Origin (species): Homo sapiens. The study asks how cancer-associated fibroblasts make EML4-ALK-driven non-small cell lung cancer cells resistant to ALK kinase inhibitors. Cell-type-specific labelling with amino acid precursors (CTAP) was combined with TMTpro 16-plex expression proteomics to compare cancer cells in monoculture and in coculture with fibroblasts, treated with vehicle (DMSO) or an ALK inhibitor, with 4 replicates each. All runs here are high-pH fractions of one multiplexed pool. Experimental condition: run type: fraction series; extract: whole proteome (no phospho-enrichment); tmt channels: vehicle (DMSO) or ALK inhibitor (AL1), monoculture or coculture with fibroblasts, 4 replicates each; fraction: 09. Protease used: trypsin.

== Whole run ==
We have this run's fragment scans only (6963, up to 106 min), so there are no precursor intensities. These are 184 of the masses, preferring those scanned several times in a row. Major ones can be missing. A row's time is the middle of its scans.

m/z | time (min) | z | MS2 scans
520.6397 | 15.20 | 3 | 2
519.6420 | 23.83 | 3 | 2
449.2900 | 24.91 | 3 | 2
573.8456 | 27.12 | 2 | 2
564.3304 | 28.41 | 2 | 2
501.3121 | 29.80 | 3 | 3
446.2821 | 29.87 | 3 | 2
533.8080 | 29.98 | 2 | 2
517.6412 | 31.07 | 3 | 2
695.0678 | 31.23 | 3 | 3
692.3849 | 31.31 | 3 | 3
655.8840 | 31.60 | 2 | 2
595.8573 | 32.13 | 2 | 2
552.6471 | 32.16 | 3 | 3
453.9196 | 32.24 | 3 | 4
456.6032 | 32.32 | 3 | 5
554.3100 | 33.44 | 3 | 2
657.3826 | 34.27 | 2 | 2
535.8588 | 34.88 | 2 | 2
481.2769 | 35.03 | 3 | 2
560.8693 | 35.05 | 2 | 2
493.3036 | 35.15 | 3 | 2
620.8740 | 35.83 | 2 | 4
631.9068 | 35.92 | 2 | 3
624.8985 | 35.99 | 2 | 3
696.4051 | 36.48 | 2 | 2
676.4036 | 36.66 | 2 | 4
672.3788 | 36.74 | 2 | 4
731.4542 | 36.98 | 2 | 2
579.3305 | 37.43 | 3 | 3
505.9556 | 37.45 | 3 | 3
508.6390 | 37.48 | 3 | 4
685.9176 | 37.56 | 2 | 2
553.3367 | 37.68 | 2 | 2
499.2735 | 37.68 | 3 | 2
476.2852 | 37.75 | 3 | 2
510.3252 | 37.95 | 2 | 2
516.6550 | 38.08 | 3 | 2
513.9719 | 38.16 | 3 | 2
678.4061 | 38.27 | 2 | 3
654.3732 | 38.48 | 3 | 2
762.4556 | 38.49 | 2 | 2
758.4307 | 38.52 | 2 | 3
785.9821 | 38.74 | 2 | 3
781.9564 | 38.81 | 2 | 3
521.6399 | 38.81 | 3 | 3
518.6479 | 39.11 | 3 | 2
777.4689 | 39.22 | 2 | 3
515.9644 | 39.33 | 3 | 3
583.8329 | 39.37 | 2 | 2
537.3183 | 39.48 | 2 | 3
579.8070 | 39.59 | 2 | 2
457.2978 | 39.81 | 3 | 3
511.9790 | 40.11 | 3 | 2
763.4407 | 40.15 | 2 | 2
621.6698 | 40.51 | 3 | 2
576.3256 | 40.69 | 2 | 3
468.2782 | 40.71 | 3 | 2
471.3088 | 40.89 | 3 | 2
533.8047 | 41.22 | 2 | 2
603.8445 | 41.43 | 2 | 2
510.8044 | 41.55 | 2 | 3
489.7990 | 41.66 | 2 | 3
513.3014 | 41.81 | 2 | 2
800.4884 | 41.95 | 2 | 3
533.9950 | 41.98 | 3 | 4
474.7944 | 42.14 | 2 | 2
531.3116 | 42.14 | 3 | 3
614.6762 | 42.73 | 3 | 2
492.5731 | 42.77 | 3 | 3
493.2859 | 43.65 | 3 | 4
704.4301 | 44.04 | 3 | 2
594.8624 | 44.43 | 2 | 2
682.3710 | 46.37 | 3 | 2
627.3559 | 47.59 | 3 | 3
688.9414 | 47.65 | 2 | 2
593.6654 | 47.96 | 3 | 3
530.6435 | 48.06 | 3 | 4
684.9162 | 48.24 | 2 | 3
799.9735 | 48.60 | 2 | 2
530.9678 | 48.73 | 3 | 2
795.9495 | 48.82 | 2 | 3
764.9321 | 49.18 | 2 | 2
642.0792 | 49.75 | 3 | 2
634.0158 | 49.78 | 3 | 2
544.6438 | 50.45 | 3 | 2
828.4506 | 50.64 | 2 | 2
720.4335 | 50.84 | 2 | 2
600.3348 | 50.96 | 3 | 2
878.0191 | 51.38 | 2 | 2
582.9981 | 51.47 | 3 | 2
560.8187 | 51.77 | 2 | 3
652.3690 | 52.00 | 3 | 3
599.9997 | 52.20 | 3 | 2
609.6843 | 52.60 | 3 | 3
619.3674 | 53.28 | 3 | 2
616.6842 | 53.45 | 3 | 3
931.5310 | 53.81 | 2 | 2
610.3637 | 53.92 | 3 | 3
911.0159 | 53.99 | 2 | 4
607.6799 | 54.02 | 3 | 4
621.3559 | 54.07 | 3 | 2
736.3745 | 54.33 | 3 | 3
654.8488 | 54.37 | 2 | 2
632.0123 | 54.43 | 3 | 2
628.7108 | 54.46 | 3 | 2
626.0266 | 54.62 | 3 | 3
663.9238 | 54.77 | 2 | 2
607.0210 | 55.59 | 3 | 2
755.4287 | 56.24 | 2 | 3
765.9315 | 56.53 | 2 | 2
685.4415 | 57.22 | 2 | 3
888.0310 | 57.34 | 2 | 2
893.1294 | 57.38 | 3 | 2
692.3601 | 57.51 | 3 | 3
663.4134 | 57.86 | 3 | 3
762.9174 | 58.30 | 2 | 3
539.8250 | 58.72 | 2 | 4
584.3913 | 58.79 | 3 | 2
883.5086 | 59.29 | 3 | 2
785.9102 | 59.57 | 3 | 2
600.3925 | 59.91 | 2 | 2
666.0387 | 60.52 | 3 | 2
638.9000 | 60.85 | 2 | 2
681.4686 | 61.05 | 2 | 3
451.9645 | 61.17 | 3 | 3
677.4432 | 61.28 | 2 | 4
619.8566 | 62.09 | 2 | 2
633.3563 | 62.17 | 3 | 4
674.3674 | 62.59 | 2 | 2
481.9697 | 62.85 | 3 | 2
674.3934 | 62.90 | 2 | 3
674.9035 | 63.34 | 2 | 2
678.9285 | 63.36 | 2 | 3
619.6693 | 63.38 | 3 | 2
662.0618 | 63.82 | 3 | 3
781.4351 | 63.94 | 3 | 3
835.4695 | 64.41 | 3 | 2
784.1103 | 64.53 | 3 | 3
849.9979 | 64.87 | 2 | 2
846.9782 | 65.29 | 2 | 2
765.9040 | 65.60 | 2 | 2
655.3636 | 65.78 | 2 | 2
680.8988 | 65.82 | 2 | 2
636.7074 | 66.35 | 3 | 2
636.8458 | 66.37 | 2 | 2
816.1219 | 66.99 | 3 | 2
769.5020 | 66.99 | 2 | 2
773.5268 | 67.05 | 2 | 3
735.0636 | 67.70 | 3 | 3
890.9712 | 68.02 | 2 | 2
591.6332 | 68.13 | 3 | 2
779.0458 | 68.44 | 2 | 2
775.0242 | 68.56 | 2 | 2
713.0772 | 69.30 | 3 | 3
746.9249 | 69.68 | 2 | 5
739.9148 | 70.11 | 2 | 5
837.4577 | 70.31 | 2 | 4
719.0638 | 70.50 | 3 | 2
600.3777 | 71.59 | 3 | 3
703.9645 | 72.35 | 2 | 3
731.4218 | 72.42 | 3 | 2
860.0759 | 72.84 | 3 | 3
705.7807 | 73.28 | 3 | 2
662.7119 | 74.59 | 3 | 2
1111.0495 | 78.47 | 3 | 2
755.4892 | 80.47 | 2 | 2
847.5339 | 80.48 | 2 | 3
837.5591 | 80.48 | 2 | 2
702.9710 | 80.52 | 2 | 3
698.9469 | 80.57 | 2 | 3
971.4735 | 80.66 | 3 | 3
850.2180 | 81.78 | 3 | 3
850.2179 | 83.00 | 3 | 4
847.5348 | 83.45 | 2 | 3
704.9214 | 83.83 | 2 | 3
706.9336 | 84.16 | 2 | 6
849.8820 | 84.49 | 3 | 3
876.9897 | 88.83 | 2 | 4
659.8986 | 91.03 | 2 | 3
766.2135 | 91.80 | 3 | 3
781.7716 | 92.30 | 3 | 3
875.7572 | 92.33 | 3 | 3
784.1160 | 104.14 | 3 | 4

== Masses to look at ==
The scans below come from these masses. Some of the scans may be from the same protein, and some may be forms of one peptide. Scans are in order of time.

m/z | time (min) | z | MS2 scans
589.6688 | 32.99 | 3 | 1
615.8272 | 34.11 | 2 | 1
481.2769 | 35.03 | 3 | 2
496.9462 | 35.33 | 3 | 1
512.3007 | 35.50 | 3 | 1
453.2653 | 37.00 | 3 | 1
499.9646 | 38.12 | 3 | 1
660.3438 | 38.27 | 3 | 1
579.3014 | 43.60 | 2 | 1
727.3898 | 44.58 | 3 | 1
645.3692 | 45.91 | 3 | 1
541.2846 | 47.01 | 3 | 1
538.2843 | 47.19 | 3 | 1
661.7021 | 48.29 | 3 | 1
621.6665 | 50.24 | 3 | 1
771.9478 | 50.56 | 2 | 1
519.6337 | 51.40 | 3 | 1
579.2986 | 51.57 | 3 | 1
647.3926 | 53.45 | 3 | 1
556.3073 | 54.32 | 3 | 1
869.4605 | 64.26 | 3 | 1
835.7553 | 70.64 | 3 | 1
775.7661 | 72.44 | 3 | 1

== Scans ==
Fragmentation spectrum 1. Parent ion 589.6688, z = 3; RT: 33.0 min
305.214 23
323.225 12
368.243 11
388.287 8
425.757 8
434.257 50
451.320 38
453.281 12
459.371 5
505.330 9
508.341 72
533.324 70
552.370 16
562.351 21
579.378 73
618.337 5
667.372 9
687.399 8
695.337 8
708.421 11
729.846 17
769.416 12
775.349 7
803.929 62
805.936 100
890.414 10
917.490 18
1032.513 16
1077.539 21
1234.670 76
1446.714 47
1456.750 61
ID: (tmtpro)-EVPGTEDRAGK(tmtpro)
Est. probability: 99%
Source protein: Nuclear receptor coactivator 4 (NCOA4, Q13772)
Ions assigned: 1234.67 -> y9 | 579.38 -> y3 | 508.34 -> y2 | 533.32 -> b2 | 434.26 -> b1 | 451.32 -> y1 | 305.21 -> tag ion | 562.35 -> y3-17 | 917.49 -> b6 | 1032.51 -> b7 | 368.24 -> y4^2 | 667.37 -> y10^2 | 505.33 -> a2 | 687.40 -> b4 | 425.76 -> y5^2

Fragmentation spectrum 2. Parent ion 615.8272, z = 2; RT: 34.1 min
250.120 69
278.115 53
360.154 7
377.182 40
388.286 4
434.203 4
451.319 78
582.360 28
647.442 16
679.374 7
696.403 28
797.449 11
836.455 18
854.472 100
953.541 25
ID: NYVGTNMK(tmtpro)
Est. probability: 99%
Source protein: Golgi-specific brefeldin A-resistance guanine nucleotide exchange factor 1 (GBF1, Q92538)
Ions assigned: 854.47 -> y5 | 451.32 -> y1 | 250.12 -> a2 | 278.12 -> b2 | 377.18 -> b3 | 582.36 -> y2 | 696.40 -> y3 | 953.54 -> y6 | 836.46 -> y5-18 | 797.45 -> y4 | 360.15 -> b3-17 | 679.37 -> y3-17 | 434.20 -> b4

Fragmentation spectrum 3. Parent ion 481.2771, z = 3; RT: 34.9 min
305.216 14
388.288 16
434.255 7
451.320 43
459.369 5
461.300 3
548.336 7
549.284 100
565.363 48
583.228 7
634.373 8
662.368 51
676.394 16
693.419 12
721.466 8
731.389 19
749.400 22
ID: (tmtpro)-EDISQNK(tmtpro)
Est. probability: 99%
Source protein: Oxysterol-binding protein-related protein 8 (OSBPL8, Q9BZF1)
Ions assigned: 549.28 -> b2 | 662.37 -> b3 | 565.36 -> y2 | 451.32 -> y1 | 749.40 -> b4 | 731.39 -> b4-18 | 676.39 -> y3-17 | 305.22 -> tag ion | 693.42 -> y3 | 634.37 -> a3 | 434.26 -> b1 | 548.34 -> y2-17

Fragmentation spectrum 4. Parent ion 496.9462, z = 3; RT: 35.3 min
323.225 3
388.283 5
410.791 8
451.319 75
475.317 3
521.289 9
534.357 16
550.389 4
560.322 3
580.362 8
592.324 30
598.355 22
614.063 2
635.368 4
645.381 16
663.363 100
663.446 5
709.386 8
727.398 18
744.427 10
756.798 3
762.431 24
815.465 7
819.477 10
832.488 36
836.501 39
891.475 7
ID: (tmtpro)-TDAAVEM(ox)K(tmtpro)
Est. probability: 99%
Source protein: Drebrin (DBN1, Q16643)
Ions assigned: 663.36 -> b4 | 451.32 -> y1 | 592.32 -> b3 | 762.43 -> b5 | 598.36 -> y2 | 727.40 -> y3 | 534.36 -> y2-64 | 744.43 -> b5-18 | 521.29 -> b2 | 709.39 -> y3-18 | 891.48 -> b6 | 635.37 -> a4

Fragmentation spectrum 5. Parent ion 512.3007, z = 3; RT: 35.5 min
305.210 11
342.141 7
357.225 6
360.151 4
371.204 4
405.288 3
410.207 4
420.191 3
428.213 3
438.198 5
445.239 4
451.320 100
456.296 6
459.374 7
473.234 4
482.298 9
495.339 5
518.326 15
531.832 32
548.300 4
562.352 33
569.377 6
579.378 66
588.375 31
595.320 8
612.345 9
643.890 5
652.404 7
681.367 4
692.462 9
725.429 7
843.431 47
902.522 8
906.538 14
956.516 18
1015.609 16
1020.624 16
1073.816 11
ID: GSSQLVRDIQK(tmtpro)
Est. probability: 99%
Source protein: Delta-1-pyrroline-5-carboxylate synthase (ALDH18A1, P54886)
Ions assigned: 451.32 -> y1 | 579.38 -> y2 | 843.43 -> b8 | 562.35 -> y2-17 | 531.83 -> y6^2 | 588.38 -> y7^2 | 956.52 -> b9 | 482.30 -> y5^2 | 692.46 -> y3 | 342.14 -> b4-18 | 652.40 -> y8^2 | 643.89 -> y8-17^2 | 473.23 -> b5 | 445.24 -> a5 | 360.15 -> b4 | 371.20 -> int(VRD)

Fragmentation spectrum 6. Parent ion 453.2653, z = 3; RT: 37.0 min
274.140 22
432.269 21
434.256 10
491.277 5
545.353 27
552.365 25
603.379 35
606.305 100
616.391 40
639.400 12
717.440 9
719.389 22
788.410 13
ID: (tmtpro)-EGDLSTK(tmtpro)
Est. probability: 99%
Source protein: Protein-glutamine gamma-glutamyltransferase 2 (TGM2, P21980)
Ions assigned: 606.31 -> b3 | 552.37 -> y2 | 719.39 -> b4 | 788.41 -> b5-18 | 639.40 -> y3 | 434.26 -> b1 | 491.28 -> b2

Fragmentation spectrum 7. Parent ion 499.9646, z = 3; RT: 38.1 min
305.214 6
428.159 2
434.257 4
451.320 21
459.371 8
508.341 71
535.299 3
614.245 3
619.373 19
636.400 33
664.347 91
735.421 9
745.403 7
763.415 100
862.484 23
ID: (tmtpro)-ETEVVQGK(tmtpro)
Est. probability: 99%
Source protein: Trophoblast glycoprotein (TPBG, Q13641)
Ions assigned: 763.42 -> b4 | 664.35 -> b3 | 508.34 -> y2 | 636.40 -> y3 | 862.48 -> b5 | 451.32 -> y1 | 619.37 -> y3-17 | 735.42 -> a4 | 745.40 -> b4-18 | 305.21 -> tag ion | 434.26 -> b1 | 535.30 -> b2

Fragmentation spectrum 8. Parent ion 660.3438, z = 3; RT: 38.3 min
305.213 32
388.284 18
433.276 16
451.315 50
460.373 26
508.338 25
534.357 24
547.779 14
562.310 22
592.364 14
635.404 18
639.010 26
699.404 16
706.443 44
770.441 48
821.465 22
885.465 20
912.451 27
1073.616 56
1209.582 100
ID: (tmtpro)-QERNFDDATM(ox)K(tmtpro)
Est. probability: 99%
Source protein: Calponin-2 (CNN2, Q99439)
Ions assigned: 1209.58 -> b7 | 451.32 -> y1 | 770.44 -> y4 | 706.44 -> y4-64 | 305.21 -> tag ion | 639.01 -> p-64^3 | 534.36 -> y2-64 | 821.47 -> y5-64 | 562.31 -> b2 | 885.47 -> y5 | 635.40 -> y3-64 | 433.28 -> b1 | 699.40 -> y3 | 547.78 -> b6^2

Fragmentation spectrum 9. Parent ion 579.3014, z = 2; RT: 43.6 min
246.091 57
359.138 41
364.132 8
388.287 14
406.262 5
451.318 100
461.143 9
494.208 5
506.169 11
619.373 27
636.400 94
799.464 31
ID: (ac)-AMNYNAK(tmtpro)
Est. probability: 95%
Source protein: Cell cycle control protein 50A (TMEM30A, Q9NV96)
Ions assigned: 451.32 -> y1 | 636.40 -> y3 | 246.09 -> int(MN) | 359.14 -> b3 | 799.46 -> y4 | 619.37 -> y3-17

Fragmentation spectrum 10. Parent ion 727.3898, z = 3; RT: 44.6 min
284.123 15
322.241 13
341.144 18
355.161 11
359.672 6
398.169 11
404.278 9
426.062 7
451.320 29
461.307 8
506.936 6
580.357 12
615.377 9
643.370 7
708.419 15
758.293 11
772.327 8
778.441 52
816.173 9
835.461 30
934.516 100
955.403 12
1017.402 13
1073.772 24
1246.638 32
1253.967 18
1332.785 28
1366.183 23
ID: (tmtpro)-VGPGYGPGEGAPEQEK(tmtpro)
Est. probability: 99%
Source protein: Nuclear factor of activated T-cells, cytoplasmic 4 (NFATC4, Q14934)
Ions assigned: 934.52 -> y5 | 778.44 -> b5 | 1246.64 -> b11 | 835.46 -> b6 | 451.32 -> y1 | 341.14 -> int(GPGE) | 284.12 -> int(PGE) | 708.42 -> y3 | 580.36 -> y2 | 355.16 -> int(PEQ) | 615.38 -> b4 | 404.28 -> b1 | 461.31 -> b2

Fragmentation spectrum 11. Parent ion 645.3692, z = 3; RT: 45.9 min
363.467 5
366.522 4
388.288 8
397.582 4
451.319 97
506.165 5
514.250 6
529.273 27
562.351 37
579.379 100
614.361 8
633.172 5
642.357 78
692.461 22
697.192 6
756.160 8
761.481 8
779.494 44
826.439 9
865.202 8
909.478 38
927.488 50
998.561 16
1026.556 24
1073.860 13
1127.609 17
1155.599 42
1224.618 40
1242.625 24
ID: RSVGELPSTVESLQK(tmtpro)
Est. probability: 99%
Source protein: Cytoskeleton-associated protein 4 (CKAP4, Q07065)
Ions assigned: 579.38 -> y2 | 451.32 -> y1 | 642.36 -> b6 | 927.49 -> b9 | 779.49 -> y4 | 1155.60 -> b11 | 1224.62 -> b12-18 | 909.48 -> b9-18 | 562.35 -> y2-17 | 529.27 -> b5 | 1242.63 -> b12 | 1026.56 -> b10 | 692.46 -> y3 | 1127.61 -> a11 | 998.56 -> a10 | 826.44 -> b8 | 761.48 -> y4-18 | 614.36 -> a6 | 514.25 -> int(PSTVE)

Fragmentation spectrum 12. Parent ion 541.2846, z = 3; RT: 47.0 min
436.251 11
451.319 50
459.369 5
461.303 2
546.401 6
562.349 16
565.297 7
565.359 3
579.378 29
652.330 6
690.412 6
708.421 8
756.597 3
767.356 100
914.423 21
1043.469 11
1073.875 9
ID: (tmtpro)-MESDFEQK(tmtpro)
Est. probability: 99%
Source protein: Protein diaphanous homolog 1 (DIAPH1, O60610)
Ions assigned: 767.36 -> b4 | 451.32 -> y1 | 579.38 -> y2 | 914.42 -> b5 | 562.35 -> y2-17 | 436.25 -> b1 | 1043.47 -> b6 | 708.42 -> y3 | 565.30 -> b2 | 690.41 -> y3-18 | 652.33 -> b3

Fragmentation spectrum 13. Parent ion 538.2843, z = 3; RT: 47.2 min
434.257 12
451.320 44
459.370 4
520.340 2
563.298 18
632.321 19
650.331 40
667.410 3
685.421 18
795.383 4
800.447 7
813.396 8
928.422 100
ID: (tmtpro)-EESYDFSK(tmtpro)
Est. probability: 99%
Source protein: Tight junction protein 2 (TJP2, Q9UDY2)
Ions assigned: 928.42 -> b5 | 451.32 -> y1 | 650.33 -> b3 | 632.32 -> b3-18 | 563.30 -> b2 | 685.42 -> y3 | 434.26 -> b1 | 813.40 -> b4 | 800.45 -> y4 | 795.38 -> b4-18 | 667.41 -> y3-18 | 520.34 -> y2-18

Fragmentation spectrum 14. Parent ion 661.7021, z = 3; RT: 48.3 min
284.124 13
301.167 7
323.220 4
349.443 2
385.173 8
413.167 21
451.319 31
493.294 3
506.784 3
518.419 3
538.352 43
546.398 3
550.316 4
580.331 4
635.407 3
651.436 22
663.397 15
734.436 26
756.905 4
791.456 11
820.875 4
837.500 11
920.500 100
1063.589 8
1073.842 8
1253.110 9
ID: (tmtpro)-TSGLAGEPEGELSK(tmtpro)
Est. probability: 99%
Source protein: Transport and Golgi organization protein 1 homolog (MIA3, Q5JRA6)
Ions assigned: 920.50 -> b7 | 538.35 -> y2 | 451.32 -> y1 | 734.44 -> b5 | 651.44 -> y3 | 413.17 -> int(GEPE) | 663.40 -> b4 | 284.12 -> int(GEP) | 791.46 -> b6 | 837.50 -> y5 | 1063.59 -> y7 | 550.32 -> b3 | 635.41 -> a4 | 493.29 -> b2

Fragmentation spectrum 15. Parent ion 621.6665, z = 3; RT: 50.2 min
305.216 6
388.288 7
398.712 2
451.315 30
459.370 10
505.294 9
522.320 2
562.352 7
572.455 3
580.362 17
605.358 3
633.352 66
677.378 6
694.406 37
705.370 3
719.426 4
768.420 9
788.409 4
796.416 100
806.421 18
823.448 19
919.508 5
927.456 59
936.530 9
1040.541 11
ID: (tmtpro)-EAQYMLENEK(tmtpro)
Est. probability: 99%
Source protein: Monocarboxylate transporter 7 (SLC16A6, O15403)
Ions assigned: 796.42 -> b4 | 633.35 -> b3 | 927.46 -> b5 | 694.41 -> y3 | 451.32 -> y1 | 823.45 -> y4 | 806.42 -> y4-17 | 580.36 -> y2 | 1040.54 -> b6 | 505.29 -> b2 | 768.42 -> a4 | 936.53 -> y5 | 562.35 -> y2-18 | 677.38 -> y3-17 | 305.22 -> tag ion | 919.51 -> y5-17 | 605.36 -> a3

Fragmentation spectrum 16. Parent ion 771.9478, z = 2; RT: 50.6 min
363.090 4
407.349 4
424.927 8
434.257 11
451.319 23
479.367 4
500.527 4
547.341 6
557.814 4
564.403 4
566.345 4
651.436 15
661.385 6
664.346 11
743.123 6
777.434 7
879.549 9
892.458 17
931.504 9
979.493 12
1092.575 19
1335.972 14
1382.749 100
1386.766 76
ID: (tmtpro)-ETELDSLK(tmtpro)
Est. probability: 99%
Source protein: Tax1-binding protein 1 (TAX1BP1, Q86VP1)
Ions assigned: 451.32 -> y1 | 1092.58 -> b7 | 892.46 -> b5 | 651.44 -> y3 | 979.49 -> b6 | 664.35 -> b3 | 434.26 -> b1 | 879.55 -> y5 | 777.43 -> b4 | 564.40 -> y2

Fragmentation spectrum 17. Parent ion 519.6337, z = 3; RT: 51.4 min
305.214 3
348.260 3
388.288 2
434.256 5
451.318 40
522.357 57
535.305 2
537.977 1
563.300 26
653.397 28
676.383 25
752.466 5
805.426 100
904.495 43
ID: (tmtpro)-EEIEVMAK(tmtpro)
Est. probability: 99%
Source protein: CAAX prenyl protease 1 homolog (ZMPSTE24, O75844)
Ions assigned: 805.43 -> b4 | 522.36 -> y2 | 904.50 -> b5 | 451.32 -> y1 | 653.40 -> y3 | 563.30 -> b2 | 676.38 -> b3 | 752.47 -> y4 | 434.26 -> b1 | 305.21 -> tag ion | 535.31 -> a2

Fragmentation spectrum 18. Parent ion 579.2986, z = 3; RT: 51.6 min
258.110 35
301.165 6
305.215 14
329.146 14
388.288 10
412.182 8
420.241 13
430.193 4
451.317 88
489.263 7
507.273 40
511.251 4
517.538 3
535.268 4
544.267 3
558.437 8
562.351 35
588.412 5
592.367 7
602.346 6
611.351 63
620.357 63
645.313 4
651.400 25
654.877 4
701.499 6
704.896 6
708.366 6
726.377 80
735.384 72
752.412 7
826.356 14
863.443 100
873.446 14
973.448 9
ID: (tmtpro)-DSLDQFDC(cam)K(tmtpro)
Est. probability: 99%
Source protein: Exportin-5 (XPO5, Q9HAV4)
Ions assigned: 863.44 -> b5 | 451.32 -> y1 | 726.38 -> y3 | 735.38 -> b4 | 611.35 -> y2 | 620.36 -> b3 | 507.27 -> b2 | 305.22 -> tag ion | 873.45 -> y4 | 420.24 -> b1 | 592.37 -> a3 | 489.26 -> b2-18 | 708.37 -> y3-18 | 602.35 -> b3-18

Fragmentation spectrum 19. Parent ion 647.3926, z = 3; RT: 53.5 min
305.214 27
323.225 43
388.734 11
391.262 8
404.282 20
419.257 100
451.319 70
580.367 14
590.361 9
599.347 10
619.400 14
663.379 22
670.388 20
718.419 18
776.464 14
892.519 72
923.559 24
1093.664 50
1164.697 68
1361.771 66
ID: (tmtpro)-NPFLAAVTTNRK(tmtpro)
Est. probability: 99%
Source protein: NADPH--cytochrome P450 reductase (POR, P16435)
Ions assigned: 419.26 -> b1 | 451.32 -> y1 | 1164.70 -> y8 | 1093.66 -> y7 | 305.21 -> tag ion | 923.56 -> y5 | 663.38 -> b3 | 776.46 -> b4 | 391.26 -> a1

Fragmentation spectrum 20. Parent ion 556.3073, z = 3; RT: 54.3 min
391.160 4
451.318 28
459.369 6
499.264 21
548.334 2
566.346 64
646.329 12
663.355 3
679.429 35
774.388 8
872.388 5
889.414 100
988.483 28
ID: RNLDFQDVLDK(tmtpro)
Est. probability: 99%
Source protein: RNA-splicing ligase RtcB homolog (RTCB, Q9Y3I0)
Ions assigned: 889.41 -> b7 | 566.35 -> y2 | 679.43 -> y3 | 451.32 -> y1 | 988.48 -> b8 | 499.26 -> b4 | 646.33 -> b5 | 774.39 -> b6 | 872.39 -> b7-17 | 391.16 -> int(DFQ) | 548.33 -> y2-18

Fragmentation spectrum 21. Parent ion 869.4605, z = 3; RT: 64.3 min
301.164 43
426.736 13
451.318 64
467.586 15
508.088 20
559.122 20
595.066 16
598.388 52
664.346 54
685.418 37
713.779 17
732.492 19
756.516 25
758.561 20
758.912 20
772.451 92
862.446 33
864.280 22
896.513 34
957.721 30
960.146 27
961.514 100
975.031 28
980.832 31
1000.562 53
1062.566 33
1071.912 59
ID: (tmtpro)-ETEPTVTTSDAAVDLSSFK(tmtpro)
Est. probability: 99%
Source protein: Multiple PDZ domain protein (MPDZ, O75970)
Ions assigned: 961.51 -> b6 | 772.45 -> y4 | 451.32 -> y1 | 664.35 -> b3 | 1000.56 -> y6 | 598.39 -> y2 | 685.42 -> y3 | 1062.57 -> b7 | 862.45 -> b5

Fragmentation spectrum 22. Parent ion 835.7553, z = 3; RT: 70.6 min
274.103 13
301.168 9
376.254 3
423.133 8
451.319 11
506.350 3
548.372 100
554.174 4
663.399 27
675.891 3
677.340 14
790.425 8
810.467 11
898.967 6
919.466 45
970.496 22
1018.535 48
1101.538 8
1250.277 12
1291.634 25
ID: (tmtpro)-AGEDLEVSEGLMC(cam)FDPK(tmtpro)
Est. probability: 99%
Source protein: Activating signal cointegrator 1 complex subunit 3 (ASCC3, Q8N3C0)
Ions assigned: 548.37 -> y2 | 1018.54 -> b7 | 919.47 -> b6 | 663.40 -> y3 | 1291.63 -> b10 | 970.50 -> y5 | 677.34 -> b4 | 274.10 -> int(SEG) | 810.47 -> y4 | 451.32 -> y1 | 423.13 -> int(C(cam)FD) | 1101.54 -> y6 | 790.43 -> b5 | 554.17 -> int(MC(cam)FD) | 376.25 -> b1

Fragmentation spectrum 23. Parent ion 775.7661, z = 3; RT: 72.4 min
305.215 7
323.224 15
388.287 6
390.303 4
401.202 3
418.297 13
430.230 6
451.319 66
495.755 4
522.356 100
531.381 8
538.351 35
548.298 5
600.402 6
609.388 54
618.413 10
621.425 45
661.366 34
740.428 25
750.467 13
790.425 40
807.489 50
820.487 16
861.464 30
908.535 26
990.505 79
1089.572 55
ID: (tmtpro)-QDLEAEVSQLTGEVAK(tmtpro)
Est. probability: 99%
Source protein: Protein diaphanous homolog 1 (DIAPH1, O60610)
Ions assigned: 522.36 -> y2 | 990.51 -> b6 | 451.32 -> y1 | 1089.57 -> b7 | 807.49 -> y5 | 621.43 -> y3 | 790.43 -> b4 | 861.46 -> b5 | 908.54 -> y6 | 750.47 -> y4 | 305.22 -> tag ion | 430.23 -> int(SQLT) | 548.30 -> b2 | 401.20 -> int(LTGE)

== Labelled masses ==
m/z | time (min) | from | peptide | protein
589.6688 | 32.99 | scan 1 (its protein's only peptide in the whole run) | (tmtpro)-EVPGTEDRAGK(tmtpro) | NCOA4 (rests on one peptide)
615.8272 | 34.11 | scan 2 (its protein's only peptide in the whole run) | NYVGTNMK(tmtpro) | GBF1 (rests on one peptide)
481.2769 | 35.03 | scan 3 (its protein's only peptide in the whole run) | (tmtpro)-EDISQNK(tmtpro) | OSBPL8 (rests on one peptide)
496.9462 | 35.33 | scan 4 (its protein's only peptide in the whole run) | (tmtpro)-TDAAVEM(ox)K(tmtpro) | DBN1 (rests on one peptide)
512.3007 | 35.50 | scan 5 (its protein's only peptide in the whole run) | GSSQLVRDIQK(tmtpro) | ALDH18A1 (rests on one peptide)
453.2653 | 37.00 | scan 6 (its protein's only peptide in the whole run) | (tmtpro)-EGDLSTK(tmtpro) | TGM2 (rests on one peptide)
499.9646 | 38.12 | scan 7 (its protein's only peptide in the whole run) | (tmtpro)-ETEVVQGK(tmtpro) | TPBG (rests on one peptide)
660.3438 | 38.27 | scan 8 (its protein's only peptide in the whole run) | (tmtpro)-QERNFDDATM(ox)K(tmtpro) | CNN2 (rests on one peptide)
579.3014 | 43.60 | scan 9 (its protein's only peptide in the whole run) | (ac)-AMNYNAK(tmtpro) | TMEM30A (rests on one peptide)
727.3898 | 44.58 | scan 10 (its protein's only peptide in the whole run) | (tmtpro)-VGPGYGPGEGAPEQEK(tmtpro) | NFATC4 (rests on one peptide)
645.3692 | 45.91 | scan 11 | RSVGELPSTVESLQK(tmtpro) | CKAP4
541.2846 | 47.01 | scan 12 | (tmtpro)-MESDFEQK(tmtpro) | DIAPH1
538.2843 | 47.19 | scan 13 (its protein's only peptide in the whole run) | (tmtpro)-EESYDFSK(tmtpro) | TJP2 (rests on one peptide)
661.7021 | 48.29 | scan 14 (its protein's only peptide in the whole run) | (tmtpro)-TSGLAGEPEGELSK(tmtpro) | MIA3 (rests on one peptide)
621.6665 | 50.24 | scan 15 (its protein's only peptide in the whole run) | (tmtpro)-EAQYMLENEK(tmtpro) | SLC16A6 (rests on one peptide)
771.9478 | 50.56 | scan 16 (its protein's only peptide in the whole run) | (tmtpro)-ETELDSLK(tmtpro) | TAX1BP1 (rests on one peptide)
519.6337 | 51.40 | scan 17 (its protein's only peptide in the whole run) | (tmtpro)-EEIEVMAK(tmtpro) | ZMPSTE24 (rests on one peptide)
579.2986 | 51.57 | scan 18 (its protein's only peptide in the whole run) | (tmtpro)-DSLDQFDC(cam)K(tmtpro) | XPO5 (rests on one peptide)
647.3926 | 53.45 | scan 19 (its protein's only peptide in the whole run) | (tmtpro)-NPFLAAVTTNRK(tmtpro) | POR (rests on one peptide)
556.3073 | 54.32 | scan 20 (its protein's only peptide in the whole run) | RNLDFQDVLDK(tmtpro) | RTCB (rests on one peptide)
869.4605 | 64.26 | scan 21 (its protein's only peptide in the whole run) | (tmtpro)-ETEPTVTTSDAAVDLSSFK(tmtpro) | MPDZ (rests on one peptide)
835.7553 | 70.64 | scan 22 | (tmtpro)-AGEDLEVSEGLMC(cam)FDPK(tmtpro) | ASCC3
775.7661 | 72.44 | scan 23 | (tmtpro)-QDLEAEVSQLTGEVAK(tmtpro) | DIAPH1

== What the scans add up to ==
- Scans 12 and 23: 2 peptides of Protein diaphanous homolog 1 (DIAPH1, O60610). These scans cover residues 505-512 and 535-550 of its 1272 residues.